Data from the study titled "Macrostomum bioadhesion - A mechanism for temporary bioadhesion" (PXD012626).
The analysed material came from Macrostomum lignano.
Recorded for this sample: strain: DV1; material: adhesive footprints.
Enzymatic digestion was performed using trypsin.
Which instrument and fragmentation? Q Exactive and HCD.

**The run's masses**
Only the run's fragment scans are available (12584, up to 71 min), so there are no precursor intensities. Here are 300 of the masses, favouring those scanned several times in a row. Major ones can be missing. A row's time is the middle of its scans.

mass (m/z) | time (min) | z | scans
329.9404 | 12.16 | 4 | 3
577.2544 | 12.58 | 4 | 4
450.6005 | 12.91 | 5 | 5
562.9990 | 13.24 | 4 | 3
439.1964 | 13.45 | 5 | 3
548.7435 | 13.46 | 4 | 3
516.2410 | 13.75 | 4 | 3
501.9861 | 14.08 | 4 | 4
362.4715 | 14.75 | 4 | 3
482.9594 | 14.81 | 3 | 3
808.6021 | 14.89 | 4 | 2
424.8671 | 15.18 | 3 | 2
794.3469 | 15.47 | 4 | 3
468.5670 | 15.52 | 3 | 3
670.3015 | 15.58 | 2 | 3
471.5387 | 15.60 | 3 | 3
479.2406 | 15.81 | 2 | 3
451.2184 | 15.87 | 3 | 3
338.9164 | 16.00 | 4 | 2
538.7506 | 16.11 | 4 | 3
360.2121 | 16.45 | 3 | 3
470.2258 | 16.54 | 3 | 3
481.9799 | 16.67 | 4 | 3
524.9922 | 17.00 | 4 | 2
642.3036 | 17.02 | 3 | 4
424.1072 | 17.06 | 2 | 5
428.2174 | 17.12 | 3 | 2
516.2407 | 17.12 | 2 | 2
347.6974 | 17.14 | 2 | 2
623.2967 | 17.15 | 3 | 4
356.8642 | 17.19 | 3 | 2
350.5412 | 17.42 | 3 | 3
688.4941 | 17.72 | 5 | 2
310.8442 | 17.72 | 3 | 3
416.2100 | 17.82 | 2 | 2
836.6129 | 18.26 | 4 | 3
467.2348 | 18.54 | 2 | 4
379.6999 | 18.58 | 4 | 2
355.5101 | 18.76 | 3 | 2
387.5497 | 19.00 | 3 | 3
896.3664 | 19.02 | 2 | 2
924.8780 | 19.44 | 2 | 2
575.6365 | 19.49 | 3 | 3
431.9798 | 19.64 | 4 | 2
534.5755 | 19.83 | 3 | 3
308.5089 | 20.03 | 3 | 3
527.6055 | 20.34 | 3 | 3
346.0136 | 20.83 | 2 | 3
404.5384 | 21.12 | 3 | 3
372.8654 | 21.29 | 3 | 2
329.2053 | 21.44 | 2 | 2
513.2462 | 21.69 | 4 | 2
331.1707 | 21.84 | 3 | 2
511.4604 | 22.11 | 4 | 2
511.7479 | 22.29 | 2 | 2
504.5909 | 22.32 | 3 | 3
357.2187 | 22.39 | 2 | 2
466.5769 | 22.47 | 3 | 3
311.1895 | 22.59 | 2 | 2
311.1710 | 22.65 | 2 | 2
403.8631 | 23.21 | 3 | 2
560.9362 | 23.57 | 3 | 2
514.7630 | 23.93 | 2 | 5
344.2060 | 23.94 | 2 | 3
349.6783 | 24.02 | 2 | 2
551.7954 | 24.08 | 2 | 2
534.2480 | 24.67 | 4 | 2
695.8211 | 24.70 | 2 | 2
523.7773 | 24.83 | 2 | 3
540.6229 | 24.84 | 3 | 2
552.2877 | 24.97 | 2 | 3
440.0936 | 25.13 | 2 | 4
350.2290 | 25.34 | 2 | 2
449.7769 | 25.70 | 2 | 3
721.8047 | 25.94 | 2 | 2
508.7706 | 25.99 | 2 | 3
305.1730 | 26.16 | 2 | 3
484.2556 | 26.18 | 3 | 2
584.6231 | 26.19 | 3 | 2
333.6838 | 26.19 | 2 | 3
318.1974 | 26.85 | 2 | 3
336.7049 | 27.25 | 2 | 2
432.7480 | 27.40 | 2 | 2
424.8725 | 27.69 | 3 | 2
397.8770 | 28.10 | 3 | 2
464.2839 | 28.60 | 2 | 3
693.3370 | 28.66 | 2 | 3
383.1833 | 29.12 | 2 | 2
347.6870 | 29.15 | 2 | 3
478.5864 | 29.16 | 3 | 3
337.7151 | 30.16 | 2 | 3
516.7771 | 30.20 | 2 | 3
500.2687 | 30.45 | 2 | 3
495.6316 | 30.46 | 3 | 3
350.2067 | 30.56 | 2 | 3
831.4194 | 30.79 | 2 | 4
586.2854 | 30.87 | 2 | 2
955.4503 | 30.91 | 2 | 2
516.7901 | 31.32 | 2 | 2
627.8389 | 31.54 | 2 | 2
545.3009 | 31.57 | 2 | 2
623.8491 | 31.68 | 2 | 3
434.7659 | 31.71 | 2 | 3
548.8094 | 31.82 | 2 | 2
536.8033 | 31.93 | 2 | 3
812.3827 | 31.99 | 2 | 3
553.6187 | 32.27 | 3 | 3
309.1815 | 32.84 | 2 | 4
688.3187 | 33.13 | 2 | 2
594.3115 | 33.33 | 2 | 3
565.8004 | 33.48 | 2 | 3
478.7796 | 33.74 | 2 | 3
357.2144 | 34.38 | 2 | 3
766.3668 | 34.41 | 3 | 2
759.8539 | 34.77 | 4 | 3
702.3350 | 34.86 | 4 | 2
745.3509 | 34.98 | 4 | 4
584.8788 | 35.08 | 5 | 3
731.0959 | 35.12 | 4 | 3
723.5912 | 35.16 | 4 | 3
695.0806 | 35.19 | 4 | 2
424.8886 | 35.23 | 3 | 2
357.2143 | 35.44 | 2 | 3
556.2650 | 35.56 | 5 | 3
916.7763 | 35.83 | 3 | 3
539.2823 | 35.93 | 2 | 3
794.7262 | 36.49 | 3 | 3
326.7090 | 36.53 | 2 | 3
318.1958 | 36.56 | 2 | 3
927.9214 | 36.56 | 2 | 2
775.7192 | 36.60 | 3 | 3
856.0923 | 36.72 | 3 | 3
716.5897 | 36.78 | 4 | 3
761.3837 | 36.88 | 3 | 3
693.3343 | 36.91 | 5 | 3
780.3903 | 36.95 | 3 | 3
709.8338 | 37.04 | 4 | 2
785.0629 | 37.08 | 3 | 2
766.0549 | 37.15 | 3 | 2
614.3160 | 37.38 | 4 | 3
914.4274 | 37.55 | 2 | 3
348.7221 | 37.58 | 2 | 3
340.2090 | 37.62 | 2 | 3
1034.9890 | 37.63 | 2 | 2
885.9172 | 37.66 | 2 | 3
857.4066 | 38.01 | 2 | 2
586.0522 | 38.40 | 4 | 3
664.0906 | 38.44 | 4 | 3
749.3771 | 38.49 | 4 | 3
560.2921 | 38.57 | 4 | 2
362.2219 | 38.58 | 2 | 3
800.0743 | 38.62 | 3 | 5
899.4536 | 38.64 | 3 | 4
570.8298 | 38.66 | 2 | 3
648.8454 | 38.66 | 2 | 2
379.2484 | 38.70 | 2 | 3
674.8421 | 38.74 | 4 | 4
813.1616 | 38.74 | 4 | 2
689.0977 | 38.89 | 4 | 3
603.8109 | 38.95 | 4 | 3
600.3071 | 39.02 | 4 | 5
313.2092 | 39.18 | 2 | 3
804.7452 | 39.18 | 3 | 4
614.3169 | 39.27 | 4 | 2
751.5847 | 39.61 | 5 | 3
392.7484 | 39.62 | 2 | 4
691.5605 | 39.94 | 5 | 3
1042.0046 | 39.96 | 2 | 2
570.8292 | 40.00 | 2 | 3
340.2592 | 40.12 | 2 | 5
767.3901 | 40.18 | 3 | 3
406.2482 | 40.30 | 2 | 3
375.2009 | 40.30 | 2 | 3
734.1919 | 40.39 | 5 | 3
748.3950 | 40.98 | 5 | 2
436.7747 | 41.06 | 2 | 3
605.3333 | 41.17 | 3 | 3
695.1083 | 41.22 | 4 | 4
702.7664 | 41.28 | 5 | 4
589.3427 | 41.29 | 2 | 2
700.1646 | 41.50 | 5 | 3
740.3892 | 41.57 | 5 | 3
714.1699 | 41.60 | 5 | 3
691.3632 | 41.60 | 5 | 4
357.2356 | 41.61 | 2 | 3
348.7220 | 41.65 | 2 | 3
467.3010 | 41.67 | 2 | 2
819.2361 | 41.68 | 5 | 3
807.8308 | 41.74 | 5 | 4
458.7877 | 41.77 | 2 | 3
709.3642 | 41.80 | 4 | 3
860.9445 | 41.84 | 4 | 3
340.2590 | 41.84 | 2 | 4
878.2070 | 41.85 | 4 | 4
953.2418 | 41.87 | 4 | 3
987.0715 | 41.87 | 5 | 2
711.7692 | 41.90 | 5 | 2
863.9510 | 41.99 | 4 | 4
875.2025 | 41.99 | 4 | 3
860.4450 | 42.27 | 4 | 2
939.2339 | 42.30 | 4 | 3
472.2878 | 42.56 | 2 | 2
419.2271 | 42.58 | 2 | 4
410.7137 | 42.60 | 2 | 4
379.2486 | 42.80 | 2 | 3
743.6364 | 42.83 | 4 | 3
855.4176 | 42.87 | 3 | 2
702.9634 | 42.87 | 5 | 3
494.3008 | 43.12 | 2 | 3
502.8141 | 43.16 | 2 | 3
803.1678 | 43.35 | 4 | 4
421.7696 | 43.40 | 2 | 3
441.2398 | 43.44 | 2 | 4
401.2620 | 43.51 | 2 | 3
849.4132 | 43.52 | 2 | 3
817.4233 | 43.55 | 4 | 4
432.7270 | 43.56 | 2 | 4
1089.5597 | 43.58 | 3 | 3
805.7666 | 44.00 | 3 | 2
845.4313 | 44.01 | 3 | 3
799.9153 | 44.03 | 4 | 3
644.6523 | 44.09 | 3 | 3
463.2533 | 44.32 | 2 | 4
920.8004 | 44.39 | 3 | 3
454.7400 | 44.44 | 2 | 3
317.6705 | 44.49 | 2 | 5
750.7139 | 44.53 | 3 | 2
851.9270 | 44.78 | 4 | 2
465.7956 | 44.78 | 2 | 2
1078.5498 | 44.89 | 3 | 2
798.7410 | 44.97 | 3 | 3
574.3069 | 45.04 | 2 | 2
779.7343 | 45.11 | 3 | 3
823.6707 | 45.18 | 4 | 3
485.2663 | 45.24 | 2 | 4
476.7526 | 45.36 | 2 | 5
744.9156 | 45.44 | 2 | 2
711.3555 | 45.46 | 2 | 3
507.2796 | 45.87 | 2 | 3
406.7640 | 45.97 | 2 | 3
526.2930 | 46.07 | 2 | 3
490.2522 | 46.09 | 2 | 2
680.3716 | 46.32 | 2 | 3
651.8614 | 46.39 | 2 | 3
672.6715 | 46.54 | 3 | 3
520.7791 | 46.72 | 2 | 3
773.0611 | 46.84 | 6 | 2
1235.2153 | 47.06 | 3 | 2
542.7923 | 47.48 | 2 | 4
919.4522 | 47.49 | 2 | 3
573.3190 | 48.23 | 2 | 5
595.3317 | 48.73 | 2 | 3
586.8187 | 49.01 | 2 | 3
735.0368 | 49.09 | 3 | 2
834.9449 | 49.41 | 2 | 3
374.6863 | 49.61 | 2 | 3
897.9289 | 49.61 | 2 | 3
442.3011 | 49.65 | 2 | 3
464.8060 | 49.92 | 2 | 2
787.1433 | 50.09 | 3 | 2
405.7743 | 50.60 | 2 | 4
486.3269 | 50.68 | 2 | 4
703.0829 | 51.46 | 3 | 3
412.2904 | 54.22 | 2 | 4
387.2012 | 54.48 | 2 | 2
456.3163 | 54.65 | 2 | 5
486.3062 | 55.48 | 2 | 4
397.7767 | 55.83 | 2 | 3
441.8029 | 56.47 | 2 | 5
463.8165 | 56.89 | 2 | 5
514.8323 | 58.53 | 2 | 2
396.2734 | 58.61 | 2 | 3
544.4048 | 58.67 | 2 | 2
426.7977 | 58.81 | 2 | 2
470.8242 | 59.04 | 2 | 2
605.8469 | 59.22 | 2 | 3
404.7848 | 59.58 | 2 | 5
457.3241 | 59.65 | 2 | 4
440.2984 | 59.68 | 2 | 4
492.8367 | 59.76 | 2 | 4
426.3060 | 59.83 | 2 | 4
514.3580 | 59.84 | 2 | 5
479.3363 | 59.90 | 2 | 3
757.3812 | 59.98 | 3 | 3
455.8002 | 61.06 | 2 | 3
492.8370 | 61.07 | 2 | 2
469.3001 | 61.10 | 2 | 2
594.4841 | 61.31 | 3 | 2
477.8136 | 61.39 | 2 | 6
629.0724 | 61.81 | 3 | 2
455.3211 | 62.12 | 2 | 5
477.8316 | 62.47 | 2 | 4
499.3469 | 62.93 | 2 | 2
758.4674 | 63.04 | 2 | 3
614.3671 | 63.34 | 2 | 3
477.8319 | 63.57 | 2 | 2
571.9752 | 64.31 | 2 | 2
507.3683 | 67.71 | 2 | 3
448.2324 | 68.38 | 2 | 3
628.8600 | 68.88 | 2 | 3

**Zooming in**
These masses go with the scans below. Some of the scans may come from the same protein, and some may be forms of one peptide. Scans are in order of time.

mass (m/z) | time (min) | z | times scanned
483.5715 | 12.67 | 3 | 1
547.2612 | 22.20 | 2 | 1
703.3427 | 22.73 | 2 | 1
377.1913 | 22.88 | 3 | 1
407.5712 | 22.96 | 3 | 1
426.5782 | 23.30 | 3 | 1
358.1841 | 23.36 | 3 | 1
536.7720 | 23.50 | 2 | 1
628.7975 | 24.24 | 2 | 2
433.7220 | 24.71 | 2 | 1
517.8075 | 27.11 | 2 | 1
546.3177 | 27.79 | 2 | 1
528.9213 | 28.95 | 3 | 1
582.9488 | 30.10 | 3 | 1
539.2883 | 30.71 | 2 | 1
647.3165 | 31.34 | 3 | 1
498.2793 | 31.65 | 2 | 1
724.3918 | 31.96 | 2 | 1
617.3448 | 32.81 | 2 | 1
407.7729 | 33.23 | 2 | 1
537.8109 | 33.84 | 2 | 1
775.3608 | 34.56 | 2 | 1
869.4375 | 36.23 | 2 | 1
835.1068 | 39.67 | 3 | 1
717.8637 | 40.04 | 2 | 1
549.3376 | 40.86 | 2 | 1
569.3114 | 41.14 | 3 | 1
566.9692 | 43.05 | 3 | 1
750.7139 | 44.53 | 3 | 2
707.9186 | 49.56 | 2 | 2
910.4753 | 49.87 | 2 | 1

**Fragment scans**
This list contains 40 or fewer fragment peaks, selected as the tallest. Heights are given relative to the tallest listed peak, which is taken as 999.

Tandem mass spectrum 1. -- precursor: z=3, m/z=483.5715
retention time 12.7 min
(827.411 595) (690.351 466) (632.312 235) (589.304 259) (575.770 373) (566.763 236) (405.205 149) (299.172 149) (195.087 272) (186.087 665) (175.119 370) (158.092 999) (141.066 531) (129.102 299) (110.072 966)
Possible identities:
- NAIEGHHTQATNR 0.99
Peak labels: 175.119 y1, 589.304 y5, 690.351 y6, 827.411 y7, 575.770 y10^2, 632.312 y11^2, 186.087 b2, 299.172 b3, 405.205 y7-H2O^2, 566.763 y10-H2O^2, 158.092 a2, 195.087 int GH, 110.072 H immonium

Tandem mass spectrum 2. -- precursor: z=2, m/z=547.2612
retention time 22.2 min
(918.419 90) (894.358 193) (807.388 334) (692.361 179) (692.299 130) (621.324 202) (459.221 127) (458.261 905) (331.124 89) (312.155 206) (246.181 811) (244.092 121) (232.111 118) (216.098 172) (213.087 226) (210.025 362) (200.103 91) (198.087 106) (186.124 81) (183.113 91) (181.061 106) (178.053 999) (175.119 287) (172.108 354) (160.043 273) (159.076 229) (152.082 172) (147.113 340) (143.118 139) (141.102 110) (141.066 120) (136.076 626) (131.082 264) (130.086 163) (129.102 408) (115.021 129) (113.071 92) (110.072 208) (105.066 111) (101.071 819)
Possible identities:
- ASQDAYPDVK 0.99
Peak labels: 147.113 y1, 246.181 y2, 458.261 y4, 621.324 y5, 692.361 y6, 807.388 y7, 159.076 b2, 129.102 y1-H2O, 130.086 y1-NH3, 918.419 y8-NH3, 459.221 y8-H2O^2, 141.066 b2-H2O, 131.082 a2, 198.087 int SQ-H2O, 213.087 int PD, 216.098 int SQ, 244.092 int QD, 312.155 int PDV, 331.124 int SQD, 101.071 Q immonium, 136.076 Y immonium

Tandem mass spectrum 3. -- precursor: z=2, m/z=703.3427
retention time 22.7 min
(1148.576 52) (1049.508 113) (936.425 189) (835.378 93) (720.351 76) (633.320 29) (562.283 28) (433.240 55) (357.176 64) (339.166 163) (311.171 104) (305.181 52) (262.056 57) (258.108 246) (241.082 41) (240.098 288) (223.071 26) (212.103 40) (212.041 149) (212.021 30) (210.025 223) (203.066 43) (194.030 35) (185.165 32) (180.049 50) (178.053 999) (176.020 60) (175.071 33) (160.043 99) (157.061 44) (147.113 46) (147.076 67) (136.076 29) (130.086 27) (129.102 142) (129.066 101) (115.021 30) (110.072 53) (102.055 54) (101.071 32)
Possible identities:
- EQVLTDSAEQSAK 0.99
Peak labels: 147.113 y1, 305.181 y3, 433.240 y4, 562.283 y5, 633.320 y6, 720.351 y7, 835.378 y8, 936.425 y9, 1049.508 y10, 1148.576 y11, 258.108 b2, 357.176 b3, 129.102 y1-H2O, 130.086 y1-NH3, 240.098 b2-H2O, 241.082 b2-NH3, 339.166 b3-H2O, 102.055 a1, 101.071 Q immonium

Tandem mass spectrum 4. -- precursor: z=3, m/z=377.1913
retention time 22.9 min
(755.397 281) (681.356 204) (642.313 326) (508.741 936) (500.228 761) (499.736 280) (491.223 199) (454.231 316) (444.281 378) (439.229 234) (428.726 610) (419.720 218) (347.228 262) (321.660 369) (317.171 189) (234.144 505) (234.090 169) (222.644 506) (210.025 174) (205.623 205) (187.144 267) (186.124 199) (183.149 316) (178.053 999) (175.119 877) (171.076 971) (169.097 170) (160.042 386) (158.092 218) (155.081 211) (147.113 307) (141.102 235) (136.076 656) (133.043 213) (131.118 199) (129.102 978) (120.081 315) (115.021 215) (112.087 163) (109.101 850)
Possible identities:
- IC[Carbamidomethyl]TLH[Carbamidomethyl]C[Carbamidomethyl]IR 0.75
Peak labels: 175.119 y1, 642.313 y4, 321.660 y4^2, 755.397 y5, 428.726 y6^2, 508.741 y7^2, 158.092 y1-NH3, 419.720 y6-H2O^2, 499.736 y7-H2O^2, 500.228 y7-NH3^2, 112.087 R-NH3 immonium, 133.043 C(cam) immonium

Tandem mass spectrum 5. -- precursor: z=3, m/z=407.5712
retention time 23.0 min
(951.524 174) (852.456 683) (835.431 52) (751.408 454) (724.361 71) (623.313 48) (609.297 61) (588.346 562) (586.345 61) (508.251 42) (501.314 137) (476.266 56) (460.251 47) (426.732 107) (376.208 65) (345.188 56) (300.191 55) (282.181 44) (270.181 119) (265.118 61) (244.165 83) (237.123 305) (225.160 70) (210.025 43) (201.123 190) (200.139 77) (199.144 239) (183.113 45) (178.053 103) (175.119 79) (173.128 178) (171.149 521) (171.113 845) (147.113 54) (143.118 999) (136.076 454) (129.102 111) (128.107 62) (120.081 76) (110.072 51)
Possible identities:
- VAVVTYSTRPK 0.99
Peak labels: 147.113 y1, 244.165 y2, 501.314 y4, 588.346 y5, 751.408 y6, 376.208 y6^2, 852.456 y7, 426.732 y7^2, 951.524 y8, 476.266 y8^2, 171.113 b2, 270.181 b3, 129.102 y1-H2O, 835.431 y7-NH3, 143.118 a2, 171.149 int VV-CO, 173.128 int VT-CO, 183.113 int VT-H2O, 199.144 int VV, 201.123 int VT, 237.123 int TY-CO, 265.118 int TY, 282.181 int VVT-H2O, 300.191 int VVT, 345.188 int STR, 508.251 int YSTR, 136.076 Y immonium

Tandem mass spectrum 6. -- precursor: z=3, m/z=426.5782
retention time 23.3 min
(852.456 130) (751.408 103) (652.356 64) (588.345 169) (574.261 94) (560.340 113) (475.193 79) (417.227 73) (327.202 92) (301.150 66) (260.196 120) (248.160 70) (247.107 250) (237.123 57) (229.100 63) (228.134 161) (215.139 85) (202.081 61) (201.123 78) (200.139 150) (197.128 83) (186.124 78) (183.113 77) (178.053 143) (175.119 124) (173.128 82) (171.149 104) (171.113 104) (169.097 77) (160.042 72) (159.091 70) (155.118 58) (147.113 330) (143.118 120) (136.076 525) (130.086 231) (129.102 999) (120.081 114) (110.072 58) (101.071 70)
Relative to scan 5, the neutral mass is about 57.02 Da heavier. The peaks in common include scan 5's y1, y5, y6 and y7. Shifted by that mass: that scan's b2 to 228.134, b3 to 327.202.
Possible identities:
- [Carbamidomethyl]-VAVVTYSTRPK 0.65
Peak labels: 147.113 y1, 588.345 y5, 751.408 y6, 852.456 y7, 228.134 b2, 327.202 b3, 130.086 y1-NH3, 129.102 a1, 200.139 a2, 143.118 int AV-CO, 171.113 int AV, 173.128 int VT-CO, 183.113 int VT-H2O, 201.123 int VT, 136.076 Y immonium

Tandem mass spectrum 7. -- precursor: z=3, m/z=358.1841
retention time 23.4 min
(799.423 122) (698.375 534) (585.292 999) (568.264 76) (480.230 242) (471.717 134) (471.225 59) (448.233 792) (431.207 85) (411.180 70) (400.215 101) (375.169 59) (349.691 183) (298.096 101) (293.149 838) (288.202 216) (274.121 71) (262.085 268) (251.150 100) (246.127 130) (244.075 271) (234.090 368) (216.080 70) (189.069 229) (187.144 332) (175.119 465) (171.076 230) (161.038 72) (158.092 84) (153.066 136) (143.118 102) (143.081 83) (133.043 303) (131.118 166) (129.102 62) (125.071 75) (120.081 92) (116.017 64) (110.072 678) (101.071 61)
Possible identities:
- IC[Carbamidomethyl]TLHC[Carbamidomethyl]IR 0.99
Peak labels: 175.119 y1, 288.202 y2, 448.233 y3, 585.292 y4, 293.149 y4^2, 698.375 y5, 349.691 y5^2, 799.423 y6, 400.215 y6^2, 480.230 y7^2, 274.121 b2, 375.169 b3, 158.092 y1-NH3, 431.207 y3-NH3, 568.264 y4-NH3, 471.225 y7-H2O^2, 471.717 y7-NH3^2, 246.127 a2, 234.090 int C[Carbamidomethyl]T-CO, 244.075 int C[Carbamidomethyl]T-H2O, 251.150 int LH, 262.085 int C[Carbamidomethyl]T, 298.096 int HC[Carbamidomethyl], 411.180 int LHC[Carbamidomethyl], 110.072 H immonium, 133.043 C(cam) immonium

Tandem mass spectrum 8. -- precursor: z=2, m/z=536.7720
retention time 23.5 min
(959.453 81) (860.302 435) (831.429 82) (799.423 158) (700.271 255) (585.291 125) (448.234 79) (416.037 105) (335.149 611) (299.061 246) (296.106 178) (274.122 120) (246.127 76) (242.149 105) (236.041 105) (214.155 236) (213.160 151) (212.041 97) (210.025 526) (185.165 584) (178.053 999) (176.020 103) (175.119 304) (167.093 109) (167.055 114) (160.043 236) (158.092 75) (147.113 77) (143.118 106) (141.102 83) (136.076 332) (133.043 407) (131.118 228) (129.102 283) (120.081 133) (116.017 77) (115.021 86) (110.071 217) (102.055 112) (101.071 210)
Same neutral mass as scan 7, in a different charge state and at about the same time. Recurring here: scan 7's b2, y1, y3, y4 and y6.
Possible identities:
- IC[Carbamidomethyl]TLHC[Carbamidomethyl]IR 0.90
Peak labels: 175.119 y1, 448.234 y3, 585.291 y4, 799.423 y6, 959.453 y7, 274.122 b2, 158.092 y1-NH3, 246.127 a2, 110.071 H immonium, 133.043 C(cam) immonium

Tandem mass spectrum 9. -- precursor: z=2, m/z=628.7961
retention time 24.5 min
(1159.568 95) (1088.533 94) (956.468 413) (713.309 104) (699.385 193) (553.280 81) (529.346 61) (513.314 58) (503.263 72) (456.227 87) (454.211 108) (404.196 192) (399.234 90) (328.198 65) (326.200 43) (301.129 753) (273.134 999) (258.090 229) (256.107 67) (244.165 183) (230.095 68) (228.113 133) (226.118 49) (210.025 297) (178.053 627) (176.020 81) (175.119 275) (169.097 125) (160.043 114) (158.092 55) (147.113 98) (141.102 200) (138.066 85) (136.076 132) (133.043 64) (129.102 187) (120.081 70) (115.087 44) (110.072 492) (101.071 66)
Possible identities:
- HYPC[Carbamidomethyl]PVVC[Carbamidomethyl]PK 0.99
Peak labels: 147.113 y1, 244.165 y2, 404.196 y3, 503.263 y4, 699.385 y6, 956.468 y8, 301.129 b2, 129.102 y1-H2O, 273.134 a2, 230.095 int PC[Carbamidomethyl]-CO, 258.090 int PC[Carbamidomethyl], 454.211 int PC[Carbamidomethyl]PV, 456.227 int C[Carbamidomethyl]PVV, 553.280 int PC[Carbamidomethyl]PVV, 713.309 int PC[Carbamidomethyl]PVVC[Carbamidomethyl], 110.072 H immonium, 133.043 C(cam) immonium, 136.076 Y immonium

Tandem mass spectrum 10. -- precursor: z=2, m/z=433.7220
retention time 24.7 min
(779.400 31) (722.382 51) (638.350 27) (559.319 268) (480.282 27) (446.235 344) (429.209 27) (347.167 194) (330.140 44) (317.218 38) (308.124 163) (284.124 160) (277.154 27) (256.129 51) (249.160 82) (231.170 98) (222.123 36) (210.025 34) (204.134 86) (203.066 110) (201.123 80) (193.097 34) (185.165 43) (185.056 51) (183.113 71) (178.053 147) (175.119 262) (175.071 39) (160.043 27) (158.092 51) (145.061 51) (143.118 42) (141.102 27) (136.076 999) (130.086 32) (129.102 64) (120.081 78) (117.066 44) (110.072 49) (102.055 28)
Possible identities:
- SGYLVGDR 0.99
Peak labels: 175.119 y1, 347.167 y3, 446.235 y4, 559.319 y5, 722.382 y6, 779.400 y7, 145.061 b2, 308.124 b3, 158.092 y1-NH3, 330.140 y3-NH3, 429.209 y4-NH3, 117.066 a2, 249.160 int YL-CO, 277.154 int YL, 136.076 Y immonium

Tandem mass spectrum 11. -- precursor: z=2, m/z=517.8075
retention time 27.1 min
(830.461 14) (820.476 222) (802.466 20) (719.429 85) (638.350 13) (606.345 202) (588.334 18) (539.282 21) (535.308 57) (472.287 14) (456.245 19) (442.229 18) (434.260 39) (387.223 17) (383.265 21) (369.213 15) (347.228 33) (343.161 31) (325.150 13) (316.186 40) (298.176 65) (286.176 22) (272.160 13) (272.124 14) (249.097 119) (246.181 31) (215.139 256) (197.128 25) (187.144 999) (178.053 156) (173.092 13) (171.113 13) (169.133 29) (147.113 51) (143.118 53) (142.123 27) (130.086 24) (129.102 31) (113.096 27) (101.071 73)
Possible identities:
- TLTIATSTVK 0.99
Peak labels: 147.113 y1, 246.181 y2, 347.228 y3, 434.260 y4, 535.308 y5, 606.345 y6, 719.429 y7, 820.476 y8, 215.139 b2, 316.186 b3, 129.102 y1-H2O, 130.086 y1-NH3, 588.334 y6-H2O, 802.466 y8-H2O, 197.128 b2-H2O, 298.176 b3-H2O, 187.144 a2, 173.092 int AT, 286.176 int TIA, 387.223 int TIAT

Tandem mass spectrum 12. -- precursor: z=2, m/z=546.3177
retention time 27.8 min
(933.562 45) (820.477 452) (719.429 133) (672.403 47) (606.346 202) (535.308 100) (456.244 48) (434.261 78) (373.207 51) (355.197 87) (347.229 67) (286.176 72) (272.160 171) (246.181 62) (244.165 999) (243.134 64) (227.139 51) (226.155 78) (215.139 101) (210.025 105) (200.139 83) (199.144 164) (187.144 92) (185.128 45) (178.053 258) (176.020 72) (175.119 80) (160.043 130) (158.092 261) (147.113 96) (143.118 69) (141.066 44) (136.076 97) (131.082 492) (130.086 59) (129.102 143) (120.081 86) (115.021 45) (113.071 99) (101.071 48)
Against scan 11, the neutral mass is about 57.02 Da heavier. Recurring here: that scan's y1, y2, y3, y4, y5, y6, y7 and y8. Shifted by that mass: scan 11's b2 to 272.160, b3 to 373.207.
Possible identities:
- [Carbamidomethyl]-TLTIATSTVK 0.75
Peak labels: 147.113 y1, 246.181 y2, 347.229 y3, 434.261 y4, 535.308 y5, 606.346 y6, 719.429 y7, 820.477 y8, 933.562 y9, 272.160 b2, 373.207 b3, 129.102 y1-H2O, 130.086 y1-NH3, 355.197 b3-H2O, 131.082 a1, 244.165 a2, 185.128 int IA, 187.144 int LT-CO, 215.139 int LT, 286.176 int TIA

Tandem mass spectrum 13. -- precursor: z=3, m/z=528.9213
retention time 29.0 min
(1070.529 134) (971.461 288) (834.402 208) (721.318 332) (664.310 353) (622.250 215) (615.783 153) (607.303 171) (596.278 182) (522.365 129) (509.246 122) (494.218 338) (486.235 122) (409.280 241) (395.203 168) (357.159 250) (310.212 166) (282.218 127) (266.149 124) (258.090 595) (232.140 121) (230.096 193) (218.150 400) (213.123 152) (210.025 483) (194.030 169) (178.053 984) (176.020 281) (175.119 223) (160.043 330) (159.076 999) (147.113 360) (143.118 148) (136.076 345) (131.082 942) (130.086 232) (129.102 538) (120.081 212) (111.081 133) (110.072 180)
Possible identities:
- SAVPC[Carbamidomethyl]VHIVC[Carbamidomethyl]DEAK 0.99
Peak labels: 147.113 y1, 218.150 y2, 622.250 y5, 721.318 y6, 834.402 y7, 971.461 y8, 486.235 y8^2, 1070.529 y9, 615.783 y10^2, 664.310 y11^2, 159.076 b2, 129.102 y1-H2O, 130.086 y1-NH3, 131.082 a2, 230.096 int PC[Carbamidomethyl]-CO, 258.090 int PC[Carbamidomethyl], 357.159 int VPC[Carbamidomethyl], 494.218 int PC[Carbamidomethyl]VH, 607.303 int PC[Carbamidomethyl]VHI, 110.072 H immonium

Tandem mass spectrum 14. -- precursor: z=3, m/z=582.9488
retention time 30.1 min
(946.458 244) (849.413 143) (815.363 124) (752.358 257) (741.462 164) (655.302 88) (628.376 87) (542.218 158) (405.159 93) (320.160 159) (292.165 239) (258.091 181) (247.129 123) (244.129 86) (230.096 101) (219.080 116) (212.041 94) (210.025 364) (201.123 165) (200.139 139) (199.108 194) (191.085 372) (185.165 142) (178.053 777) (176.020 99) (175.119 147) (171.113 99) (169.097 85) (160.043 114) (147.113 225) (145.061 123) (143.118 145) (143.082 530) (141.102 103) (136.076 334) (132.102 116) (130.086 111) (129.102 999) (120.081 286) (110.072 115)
Possible identities:
- SGVPC[Carbamidomethyl]FHIVC[Carbamidomethyl]DEAKK 0.90
Peak labels: 147.113 y1, 849.413 y7, 752.358 y12^2, 145.061 b2, 244.129 b3, 129.102 y1-H2O, 130.086 y1-NH3, 110.072 H immonium, 120.081 F immonium

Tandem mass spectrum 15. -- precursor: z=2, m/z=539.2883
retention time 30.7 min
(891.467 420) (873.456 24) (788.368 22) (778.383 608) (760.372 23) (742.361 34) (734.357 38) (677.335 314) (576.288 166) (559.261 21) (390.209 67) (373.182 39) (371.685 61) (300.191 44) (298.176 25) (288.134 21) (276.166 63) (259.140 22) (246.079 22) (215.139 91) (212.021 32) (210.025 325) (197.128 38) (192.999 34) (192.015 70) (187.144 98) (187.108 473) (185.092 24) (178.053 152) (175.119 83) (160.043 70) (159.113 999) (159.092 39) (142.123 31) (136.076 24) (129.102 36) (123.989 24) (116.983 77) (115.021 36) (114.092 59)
Possible identities:
- SVITTWNTR 0.99
Peak labels: 175.119 y1, 276.166 y2, 390.209 y3, 576.288 y4, 677.335 y5, 778.383 y6, 891.467 y7, 187.108 b2, 300.191 b3, 259.140 y2-NH3, 373.182 y3-NH3, 559.261 y4-NH3, 760.372 y6-H2O, 873.456 y7-H2O, 159.113 a2, 187.144 int IT-CO, 197.128 int IT-H2O, 215.139 int IT, 288.134 int TW, 159.092 W immonium

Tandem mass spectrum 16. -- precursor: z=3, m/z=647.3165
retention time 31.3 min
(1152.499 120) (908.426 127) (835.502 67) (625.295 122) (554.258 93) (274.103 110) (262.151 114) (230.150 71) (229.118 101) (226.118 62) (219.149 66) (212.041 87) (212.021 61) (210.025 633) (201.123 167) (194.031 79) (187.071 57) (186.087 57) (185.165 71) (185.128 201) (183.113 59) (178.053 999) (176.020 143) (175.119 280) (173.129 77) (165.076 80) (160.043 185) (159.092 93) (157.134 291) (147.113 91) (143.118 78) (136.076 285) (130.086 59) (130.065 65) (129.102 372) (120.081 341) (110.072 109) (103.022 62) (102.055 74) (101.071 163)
Possible identities:
- LASGEVTKDEPWAYESR as its M+2 isotope 0.90
Peak labels: 175.119 y1, 262.151 y2, 554.258 y4, 625.295 y5, 908.426 y7, 1152.499 y9, 185.128 b2, 157.134 a2, 274.103 int SGE, 102.055 E immonium, 136.076 Y immonium, 159.092 W immonium

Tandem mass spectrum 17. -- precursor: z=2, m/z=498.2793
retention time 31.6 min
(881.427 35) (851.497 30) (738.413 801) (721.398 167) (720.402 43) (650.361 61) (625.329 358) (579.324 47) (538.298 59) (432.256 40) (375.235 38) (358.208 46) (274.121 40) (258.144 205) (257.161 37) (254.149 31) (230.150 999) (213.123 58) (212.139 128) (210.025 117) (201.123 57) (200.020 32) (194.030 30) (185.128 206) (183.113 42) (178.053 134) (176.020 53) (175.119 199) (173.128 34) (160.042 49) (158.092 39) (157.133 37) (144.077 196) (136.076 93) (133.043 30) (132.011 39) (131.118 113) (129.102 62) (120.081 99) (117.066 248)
Possible identities:
- [Carbamidomethyl]-SIISYTVR 0.85
Peak labels: 175.119 y1, 375.235 y3, 538.298 y4, 625.329 y5, 738.413 y6, 851.497 y7, 258.144 b2, 158.092 y1-NH3, 257.161 y2-NH3, 358.208 y3-NH3, 720.402 y6-H2O, 117.066 a1, 230.150 a2, 173.128 int IS-CO, 183.113 int IS-H2O, 201.123 int IS, 136.076 Y immonium

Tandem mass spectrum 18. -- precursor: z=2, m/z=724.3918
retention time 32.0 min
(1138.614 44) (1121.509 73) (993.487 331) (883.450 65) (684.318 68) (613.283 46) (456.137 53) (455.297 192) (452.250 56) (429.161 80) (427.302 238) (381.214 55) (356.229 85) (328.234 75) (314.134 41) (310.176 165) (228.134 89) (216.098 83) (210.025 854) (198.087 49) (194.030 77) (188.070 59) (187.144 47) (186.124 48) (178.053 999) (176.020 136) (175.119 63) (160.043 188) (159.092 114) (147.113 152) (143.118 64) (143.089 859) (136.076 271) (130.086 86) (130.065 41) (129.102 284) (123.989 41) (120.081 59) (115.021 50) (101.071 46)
Possible identities:
- KGGLVPTDDLAAYK 0.99
Peak labels: 147.113 y1, 310.176 y2, 381.214 y3, 452.250 y4, 993.487 y9, 186.124 b2, 356.229 b4, 455.297 b5, 883.450 b9, 1138.614 b12, 129.102 y1-H2O, 130.086 y1-NH3, 328.234 a4, 427.302 a5, 228.134 int GGL, 314.134 int PTD, 429.161 int PTDD, 613.283 int PTDDLA, 136.076 Y immonium

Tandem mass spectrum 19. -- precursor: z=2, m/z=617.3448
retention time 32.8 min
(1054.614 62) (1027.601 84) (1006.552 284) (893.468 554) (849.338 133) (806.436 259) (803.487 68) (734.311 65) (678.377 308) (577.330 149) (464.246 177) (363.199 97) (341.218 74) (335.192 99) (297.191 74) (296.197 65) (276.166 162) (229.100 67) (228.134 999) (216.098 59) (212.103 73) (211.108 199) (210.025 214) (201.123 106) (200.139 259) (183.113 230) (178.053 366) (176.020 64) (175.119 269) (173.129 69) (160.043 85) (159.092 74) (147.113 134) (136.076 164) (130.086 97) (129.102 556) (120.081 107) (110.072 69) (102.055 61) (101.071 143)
Possible identities:
- LNLSQTLTSTR 0.99
Peak labels: 175.119 y1, 276.166 y2, 363.199 y3, 464.246 y4, 577.330 y5, 678.377 y6, 806.436 y7, 893.468 y8, 1006.552 y9, 228.134 b2, 341.218 b3, 211.108 b2-NH3, 200.139 a2, 173.129 int LS-CO, 183.113 int LS-H2O, 201.123 int LS, 216.098 int SQ, 101.071 Q immonium

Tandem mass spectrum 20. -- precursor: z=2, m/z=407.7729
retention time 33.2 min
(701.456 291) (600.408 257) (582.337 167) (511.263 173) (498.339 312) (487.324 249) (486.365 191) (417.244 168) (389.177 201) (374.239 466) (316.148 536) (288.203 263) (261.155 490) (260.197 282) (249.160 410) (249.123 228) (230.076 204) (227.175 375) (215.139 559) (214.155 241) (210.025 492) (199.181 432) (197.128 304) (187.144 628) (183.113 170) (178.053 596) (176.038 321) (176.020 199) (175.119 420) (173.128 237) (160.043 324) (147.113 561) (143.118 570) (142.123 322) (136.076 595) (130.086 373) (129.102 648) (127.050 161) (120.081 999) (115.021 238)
Possible identities:
- LTLILNK 0.98
Peak labels: 147.113 y1, 261.155 y2, 374.239 y3, 487.324 y4, 600.408 y5, 701.456 y6, 215.139 b2, 129.102 y1-H2O, 130.086 y1-NH3, 197.128 b2-H2O, 187.144 a2

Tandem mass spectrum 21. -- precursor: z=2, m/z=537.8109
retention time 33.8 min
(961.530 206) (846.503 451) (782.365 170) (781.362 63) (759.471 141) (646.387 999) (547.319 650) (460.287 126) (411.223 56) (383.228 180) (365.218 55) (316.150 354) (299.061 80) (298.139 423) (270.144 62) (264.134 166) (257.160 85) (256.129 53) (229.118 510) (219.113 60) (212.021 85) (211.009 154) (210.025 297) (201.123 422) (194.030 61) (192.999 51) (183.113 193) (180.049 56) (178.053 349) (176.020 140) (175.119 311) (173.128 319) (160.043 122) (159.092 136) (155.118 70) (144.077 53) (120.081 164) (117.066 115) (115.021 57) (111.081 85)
Possible identities:
- LDSIVSSVVR 0.99
Peak labels: 175.119 y1, 460.287 y4, 547.319 y5, 646.387 y6, 759.471 y7, 846.503 y8, 961.530 y9, 229.118 b2, 316.150 b3, 257.160 y2-NH3, 298.139 b3-H2O, 411.223 b4-H2O, 201.123 a2

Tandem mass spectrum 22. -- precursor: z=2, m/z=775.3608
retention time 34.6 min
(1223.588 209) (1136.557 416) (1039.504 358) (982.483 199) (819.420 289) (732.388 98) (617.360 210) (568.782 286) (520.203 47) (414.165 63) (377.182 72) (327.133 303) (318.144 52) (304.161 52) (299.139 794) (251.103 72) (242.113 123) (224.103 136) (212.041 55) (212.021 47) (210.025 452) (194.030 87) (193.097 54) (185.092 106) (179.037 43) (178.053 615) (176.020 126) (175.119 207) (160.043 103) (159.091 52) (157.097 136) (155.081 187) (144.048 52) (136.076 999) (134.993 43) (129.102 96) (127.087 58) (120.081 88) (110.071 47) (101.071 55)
Possible identities:
- YYSPGYSDSLLER 0.99
Peak labels: 175.119 y1, 304.161 y2, 617.360 y5, 732.388 y6, 819.420 y7, 982.483 y8, 1039.504 y9, 1136.557 y10, 568.782 y10^2, 1223.588 y11, 327.133 b2, 414.165 b3, 299.139 a2, 127.087 int PG-CO, 155.081 int PG, 157.097 int SP-CO, 185.092 int SP, 224.103 int SPG-H2O, 242.113 int SPG, 251.103 int YS, 318.144 int PGY, 520.203 int PGYSD, 136.076 Y immonium

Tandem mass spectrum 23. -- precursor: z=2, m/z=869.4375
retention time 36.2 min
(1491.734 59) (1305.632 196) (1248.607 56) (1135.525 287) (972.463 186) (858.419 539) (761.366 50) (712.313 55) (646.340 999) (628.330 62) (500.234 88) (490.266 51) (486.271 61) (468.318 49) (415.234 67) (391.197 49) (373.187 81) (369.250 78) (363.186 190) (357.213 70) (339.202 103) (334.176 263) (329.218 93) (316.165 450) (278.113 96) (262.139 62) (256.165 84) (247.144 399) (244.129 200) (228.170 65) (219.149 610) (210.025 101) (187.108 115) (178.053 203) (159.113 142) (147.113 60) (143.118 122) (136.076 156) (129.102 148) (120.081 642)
Possible identities:
- FVSVGIYNPDPSVTDK 0.99
Peak labels: 147.113 y1, 262.139 y2, 363.186 y3, 646.340 y6, 761.366 y7, 858.419 y8, 972.463 y9, 1135.525 y10, 1248.607 y11, 1305.632 y12, 1491.734 y14, 247.144 b2, 334.176 b3, 490.266 b5, 129.102 y1-H2O, 244.129 y2-H2O, 628.330 y6-H2O, 316.165 b3-H2O, 415.234 b4-H2O, 219.149 a2, 159.113 int VS-CO, 187.108 int VS, 278.113 int YN, 357.213 int SVGI, 391.197 int IYN, 500.234 int PSVTD, 120.081 F immonium, 136.076 Y immonium

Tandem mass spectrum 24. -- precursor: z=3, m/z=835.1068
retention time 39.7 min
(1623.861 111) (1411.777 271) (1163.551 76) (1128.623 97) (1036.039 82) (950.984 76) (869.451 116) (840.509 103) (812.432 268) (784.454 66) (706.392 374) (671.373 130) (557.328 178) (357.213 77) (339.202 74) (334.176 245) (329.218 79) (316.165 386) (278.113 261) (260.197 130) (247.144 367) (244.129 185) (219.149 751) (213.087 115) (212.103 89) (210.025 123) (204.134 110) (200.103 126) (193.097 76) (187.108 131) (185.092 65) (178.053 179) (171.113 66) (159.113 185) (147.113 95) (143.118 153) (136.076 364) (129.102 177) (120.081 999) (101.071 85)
Relative to scan 23, the neutral mass is about 765.44 Da heavier. Recurring here: scan 23's b2, b3 and y1. Moved by the same mass: scan 23's y3 to 1128.623 (y10 here), y6 to 1411.777 (y13 here), y8 to 1623.861 (y15 here).
Possible identities:
- FVSVGIYNPDPSVTDKINPAELK 0.99
Peak labels: 147.113 y1, 260.197 y2, 557.328 y5, 671.373 y6, 784.454 y7, 1128.623 y10, 1411.777 y13, 706.392 y13^2, 1623.861 y15, 812.432 y15^2, 869.451 y16^2, 950.984 y17^2, 1036.039 y19^2, 247.144 b2, 334.176 b3, 129.102 y1-H2O, 316.165 b3-H2O, 219.149 a2, 143.118 int GI-CO, 159.113 int VS-CO, 171.113 int GI, 185.092 int PS, 187.108 int VS, 212.103 int NP, 213.087 int PD, 244.129 int DK, 278.113 int YN, 357.213 int DKI, 120.081 F immonium, 136.076 Y immonium

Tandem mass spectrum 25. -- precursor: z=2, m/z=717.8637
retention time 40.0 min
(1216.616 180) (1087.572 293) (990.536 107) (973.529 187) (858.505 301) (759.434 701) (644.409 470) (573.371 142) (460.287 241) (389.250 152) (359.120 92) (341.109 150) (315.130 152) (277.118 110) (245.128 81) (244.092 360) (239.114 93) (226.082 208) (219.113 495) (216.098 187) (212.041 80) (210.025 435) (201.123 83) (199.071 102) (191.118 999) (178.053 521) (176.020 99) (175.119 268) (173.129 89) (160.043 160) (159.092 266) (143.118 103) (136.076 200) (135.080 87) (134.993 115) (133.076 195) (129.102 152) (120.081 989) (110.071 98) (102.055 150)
Possible identities:
- AFENDVDALATLR 0.99
Peak labels: 175.119 y1, 389.250 y3, 460.287 y4, 573.371 y5, 644.409 y6, 759.434 y7, 858.505 y8, 973.529 y9, 1087.572 y10, 1216.616 y11, 219.113 b2, 191.118 a2, 216.098 int EN-CO, 226.082 int EN-H2O, 244.092 int EN, 277.118 int FE, 341.109 int END-H2O, 359.120 int END, 102.055 E immonium, 120.081 F immonium

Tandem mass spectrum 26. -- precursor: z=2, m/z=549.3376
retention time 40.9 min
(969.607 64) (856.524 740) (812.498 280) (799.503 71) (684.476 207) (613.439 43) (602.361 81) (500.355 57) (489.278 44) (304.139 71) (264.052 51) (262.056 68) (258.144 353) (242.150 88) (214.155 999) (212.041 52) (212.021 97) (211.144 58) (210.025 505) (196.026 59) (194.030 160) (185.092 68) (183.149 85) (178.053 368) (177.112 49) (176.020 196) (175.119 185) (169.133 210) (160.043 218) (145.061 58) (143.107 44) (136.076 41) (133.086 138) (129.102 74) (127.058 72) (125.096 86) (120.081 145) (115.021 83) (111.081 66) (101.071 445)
Possible identities:
- [Carbamidomethyl]-AIGDALLLVR 0.80
Peak labels: 175.119 y1, 500.355 y4, 613.439 y5, 684.476 y6, 799.503 y7, 856.524 y8, 969.607 y9, 242.150 b2, 101.071 a1, 214.155 a2

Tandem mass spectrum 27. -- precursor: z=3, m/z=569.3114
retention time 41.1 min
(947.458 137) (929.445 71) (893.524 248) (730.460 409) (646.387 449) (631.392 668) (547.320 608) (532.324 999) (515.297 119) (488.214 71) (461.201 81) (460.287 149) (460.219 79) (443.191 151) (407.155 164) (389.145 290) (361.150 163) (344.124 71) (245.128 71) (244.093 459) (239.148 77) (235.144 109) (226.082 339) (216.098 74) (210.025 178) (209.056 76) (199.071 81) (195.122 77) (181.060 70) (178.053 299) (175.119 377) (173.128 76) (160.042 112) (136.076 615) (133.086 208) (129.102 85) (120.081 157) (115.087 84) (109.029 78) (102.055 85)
Against scan 21, this peptide measures about 631.31 Da heavier. The peaks in common include that scan's y1, y4, y5 and y6. Shifted by that mass: scan 21's b3 to 947.458 (b9 here).
Possible identities:
- AGNFNKLDSIVSSVVR 0.90
Peak labels: 175.119 y1, 460.287 y4, 547.320 y5, 646.387 y6, 947.458 b9, 226.082 b3-NH3, 929.445 b9-H2O, 120.081 F immonium

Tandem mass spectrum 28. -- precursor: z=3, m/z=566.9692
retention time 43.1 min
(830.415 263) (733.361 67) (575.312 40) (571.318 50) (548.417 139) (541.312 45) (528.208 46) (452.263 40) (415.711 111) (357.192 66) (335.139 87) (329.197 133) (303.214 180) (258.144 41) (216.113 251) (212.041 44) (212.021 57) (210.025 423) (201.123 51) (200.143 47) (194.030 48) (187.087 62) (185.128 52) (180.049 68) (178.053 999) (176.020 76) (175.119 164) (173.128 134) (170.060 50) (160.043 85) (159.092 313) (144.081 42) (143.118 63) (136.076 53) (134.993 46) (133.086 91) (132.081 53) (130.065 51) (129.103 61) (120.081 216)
Possible identities:
- [Carbamidomethyl]-WILAASGLPWEDKR 0.30
Peak labels: 175.119 y1, 303.214 y2, 733.361 y5, 830.415 y6, 415.711 y6^2, 357.192 b2, 541.312 b4, 452.263 b3-H2O, 216.113 a1, 329.197 a2, 258.144 int SGL, 528.208 int PWED, 159.092 W immonium

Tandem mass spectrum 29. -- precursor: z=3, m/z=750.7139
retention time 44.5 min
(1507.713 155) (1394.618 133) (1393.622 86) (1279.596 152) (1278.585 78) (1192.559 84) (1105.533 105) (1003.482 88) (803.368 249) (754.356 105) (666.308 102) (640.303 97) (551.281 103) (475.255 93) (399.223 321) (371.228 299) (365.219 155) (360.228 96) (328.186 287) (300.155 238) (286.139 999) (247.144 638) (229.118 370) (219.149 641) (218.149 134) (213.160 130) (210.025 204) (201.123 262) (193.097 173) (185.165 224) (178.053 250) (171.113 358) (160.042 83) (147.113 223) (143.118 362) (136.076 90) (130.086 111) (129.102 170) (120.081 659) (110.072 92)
Possible identities:
- VADLVFVLDSSTSIHDADFAK 0.99
Peak labels: 147.113 y1, 218.149 y2, 365.219 y3, 551.281 y5, 666.308 y6, 803.368 y7, 1003.482 y9, 1278.585 y12, 1393.622 y13, 171.113 b2, 286.139 b3, 399.223 b4, 129.102 y1-H2O, 130.086 y1-NH3, 201.123 y2-NH3, 143.118 a2, 371.228 a4, 185.165 int LV-CO, 213.160 int LV, 219.149 int VF-CO, 229.118 int DL, 247.144 int VF, 300.155 int ADL, 328.186 int DLV, 360.228 int LVF, 475.255 int DLVF, 110.072 H immonium, 120.081 F immonium, 1394.618 y13 M+1

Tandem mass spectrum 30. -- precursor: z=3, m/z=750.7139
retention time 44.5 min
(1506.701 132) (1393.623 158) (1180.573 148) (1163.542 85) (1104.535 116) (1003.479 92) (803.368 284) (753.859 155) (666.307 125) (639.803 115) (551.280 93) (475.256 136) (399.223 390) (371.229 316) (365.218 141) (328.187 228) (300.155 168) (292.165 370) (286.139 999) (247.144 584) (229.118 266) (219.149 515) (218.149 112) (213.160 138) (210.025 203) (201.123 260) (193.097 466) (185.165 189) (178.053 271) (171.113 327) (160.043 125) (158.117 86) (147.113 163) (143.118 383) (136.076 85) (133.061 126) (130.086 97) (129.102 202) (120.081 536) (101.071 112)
The same precursor as scan 29 and at about the same time. The peaks in common include that scan's y1, y2, y3, y5, y6, y7, y9 and y13.
Possible identities:
- VADLVFVLDSSTSIHDADFAK 0.99
Peak labels: 147.113 y1, 218.149 y2, 365.218 y3, 551.280 y5, 666.307 y6, 803.368 y7, 1003.479 y9, 1104.535 y10, 639.803 y12^2, 1393.623 y13, 1506.701 y14, 753.859 y14^2, 171.113 b2, 286.139 b3, 399.223 b4, 129.102 y1-H2O, 130.086 y1-NH3, 201.123 y2-NH3, 143.118 a2, 371.229 a4, 185.165 int LV-CO, 213.160 int LV, 219.149 int VF-CO, 229.118 int DL, 247.144 int VF, 300.155 int ADL, 328.187 int DLV, 475.256 int DLVF, 120.081 F immonium

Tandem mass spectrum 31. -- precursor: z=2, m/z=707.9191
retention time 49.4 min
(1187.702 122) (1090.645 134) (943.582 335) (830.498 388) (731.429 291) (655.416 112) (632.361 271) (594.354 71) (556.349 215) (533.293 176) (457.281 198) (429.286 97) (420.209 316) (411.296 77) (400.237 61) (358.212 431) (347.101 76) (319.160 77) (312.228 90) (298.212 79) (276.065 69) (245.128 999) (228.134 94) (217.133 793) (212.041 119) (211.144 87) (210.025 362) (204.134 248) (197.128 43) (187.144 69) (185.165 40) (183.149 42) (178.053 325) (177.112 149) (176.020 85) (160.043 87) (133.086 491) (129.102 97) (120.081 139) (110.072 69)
Possible identities:
- AGVPFIVVVITDGK 0.99
Peak labels: 204.134 y2, 319.160 y3, 420.209 y4, 533.293 y5, 632.361 y6, 731.429 y7, 830.498 y8, 943.582 y9, 1090.645 y10, 1187.702 y11, 594.354 y11^2, 228.134 b3, 129.102 y1-H2O, 298.212 int VVV, 312.228 int IVV, 358.212 int PFI, 411.296 int IVVV, 457.281 int VPFI, 556.349 int PFIVV, 655.416 int PFIVVV, 120.081 F immonium

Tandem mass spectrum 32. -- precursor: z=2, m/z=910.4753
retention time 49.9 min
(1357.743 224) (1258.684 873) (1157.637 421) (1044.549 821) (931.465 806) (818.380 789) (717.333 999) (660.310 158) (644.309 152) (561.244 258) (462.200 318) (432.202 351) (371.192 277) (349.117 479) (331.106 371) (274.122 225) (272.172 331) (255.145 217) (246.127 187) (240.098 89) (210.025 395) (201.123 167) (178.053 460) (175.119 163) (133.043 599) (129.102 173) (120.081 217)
Possible identities:
- STC[Carbamidomethyl]LVTLLLTGVEC[Carbamidomethyl]PR as its M+1 isotope 0.99
Peak labels: 175.119 y1, 272.172 y2, 432.202 y3, 561.244 y4, 660.310 y5, 717.333 y6, 818.380 y7, 931.465 y8, 1044.549 y9, 1157.637 y10, 1357.743 y12, 349.117 b3, 462.200 b4, 255.145 y2-NH3, 331.106 b3-H2O, 644.309 b6-H2O, 201.123 int VT, 246.127 int C[Carbamidomethyl]L-CO, 274.122 int C[Carbamidomethyl]L, 133.043 C(cam) immonium

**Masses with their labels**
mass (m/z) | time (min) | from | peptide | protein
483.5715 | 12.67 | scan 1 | NAIEGHHTQATNR | Uncharacterized protein (A0A267DLG4)
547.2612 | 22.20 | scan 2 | ASQDAYPDVK | Glutathione transferase (A0A267ELD5)
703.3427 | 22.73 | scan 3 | EQVLTDSAEQSAK | VWFA domain-containing protein (A0A1I8JFZ9)
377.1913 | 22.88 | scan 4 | IC[Carbamidomethyl]TLH[Carbamidomethyl]C[Carbamidomethyl]IR (uncertain) | VWFA domain-containing protein (A0A1I8JFZ9), if the peptide is right
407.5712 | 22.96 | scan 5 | VAVVTYSTRPK | VWFA domain-containing protein (A0A1I8JFZ9)
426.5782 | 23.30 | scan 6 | [Carbamidomethyl]-VAVVTYSTRPK (uncertain) | VWFA domain-containing protein (A0A1I8JFZ9), if the peptide is right
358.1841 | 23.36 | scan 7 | IC[Carbamidomethyl]TLHC[Carbamidomethyl]IR | VWFA domain-containing protein (A0A1I8JFZ9)
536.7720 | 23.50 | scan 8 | IC[Carbamidomethyl]TLHC[Carbamidomethyl]IR | VWFA domain-containing protein (A0A1I8JFZ9)
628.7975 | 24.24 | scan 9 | HYPC[Carbamidomethyl]PVVC[Carbamidomethyl]PK | VWFA domain-containing protein (A0A1I8JFZ9)
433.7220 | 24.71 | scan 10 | SGYLVGDR | Glutathione transferase (A0A267ELD5)
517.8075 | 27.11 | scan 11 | TLTIATSTVK | VWFA domain-containing protein (A0A1I8JFZ9)
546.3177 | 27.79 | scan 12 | [Carbamidomethyl]-TLTIATSTVK (uncertain) | VWFA domain-containing protein (A0A1I8JFZ9), if the peptide is right
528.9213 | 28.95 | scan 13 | SAVPC[Carbamidomethyl]VHIVC[Carbamidomethyl]DEAK | a variant or close relative of VWFA domain-containing protein (A0A1I8JFZ9)
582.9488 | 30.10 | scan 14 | SGVPC[Carbamidomethyl]FHIVC[Carbamidomethyl]DEAKK | VWFA domain-containing protein (A0A1I8JFZ9)
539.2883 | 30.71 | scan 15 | SVITTWNTR | VWFA domain-containing protein (A0A1I8JFZ9)
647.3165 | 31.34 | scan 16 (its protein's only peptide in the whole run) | LASGEVTKDEPWAYESR as its M+2 isotope | TNase-like domain-containing protein (A0A267EPY9) (rests on one peptide)
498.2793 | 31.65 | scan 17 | [Carbamidomethyl]-SIISYTVR | VWFA domain-containing protein (A0A1I8JFZ9)
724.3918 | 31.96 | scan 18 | KGGLVPTDDLAAYK | Glutathione transferase (A0A267ELD5)
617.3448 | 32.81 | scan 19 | LNLSQTLTSTR | Uncharacterized protein (A0A267DLG4)
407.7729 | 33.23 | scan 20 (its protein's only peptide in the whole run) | LTLILNK | Coiled-coil domain-containing protein 40 (A0A267F5J2) (rests on one peptide)
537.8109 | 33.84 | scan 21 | LDSIVSSVVR | VWFA domain-containing protein (A0A1I8JFZ9)
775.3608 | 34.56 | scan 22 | YYSPGYSDSLLER | Sperm-associated antigen 6 (A0A267DQ56)
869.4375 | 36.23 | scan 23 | FVSVGIYNPDPSVTDK | VWFA domain-containing protein (A0A1I8JFZ9)
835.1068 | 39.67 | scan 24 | FVSVGIYNPDPSVTDKINPAELK | VWFA domain-containing protein (A0A1I8JFZ9)
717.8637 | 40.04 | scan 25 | AFENDVDALATLR | Propionyl-CoA carboxylase beta chain, mitochondrial (A0A267E0L9)
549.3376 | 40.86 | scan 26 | [Carbamidomethyl]-AIGDALLLVR (uncertain) | VWFA domain-containing protein (A0A1I8JFZ9), if the peptide is right
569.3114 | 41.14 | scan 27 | AGNFNKLDSIVSSVVR | VWFA domain-containing protein (A0A1I8JFZ9)
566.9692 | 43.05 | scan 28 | [Carbamidomethyl]-WILAASGLPWEDKR (only a guess) | Glutathione transferase (A0A267ELD5), if the peptide is right
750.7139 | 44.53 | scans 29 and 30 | VADLVFVLDSSTSIHDADFAK | VWFA domain-containing protein (A0A1I8JFZ9)
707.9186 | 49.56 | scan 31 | AGVPFIVVVITDGK | VWFA domain-containing protein (A0A1I8JFZ9)
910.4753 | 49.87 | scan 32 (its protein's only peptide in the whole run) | STC[Carbamidomethyl]LVTLLLTGVEC[Carbamidomethyl]PR as its M+1 isotope | TNase-like domain-containing protein (A0A267EPY9) (rests on one peptide)

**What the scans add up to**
- Scans 1 and 19: 2 peptides of Uncharacterized protein (BOX15_Mlig028779g1, A0A267DLG4). These scans cover residues 47-57 and 142-154 of its 167 residues.
- Scans 2, 10 and 18: 3 peptides of Glutathione transferase (BOX15_Mlig024113g1, A0A267ELD5). These scans cover residues 145-158, 214-221 and 244-253 of its 279 residues. Scan 28 may belong here too.
- Scans 3, 5, 7, 8, 9, 11, 13, 14, 15, 17, 21, 23, 24, 27, 29, 30 and 31: 15 peptides of VWFA domain-containing protein (A0A1I8JFZ9) or of its close relatives. Scans 4, 6, 12 and 26 may belong here too.
- Scans 16 and 32: 2 peptides of TNase-like domain-containing protein (BOX15_Mlig010255g1, A0A267EPY9). These scans cover residues 53-69 and 585-600 of its 956 residues.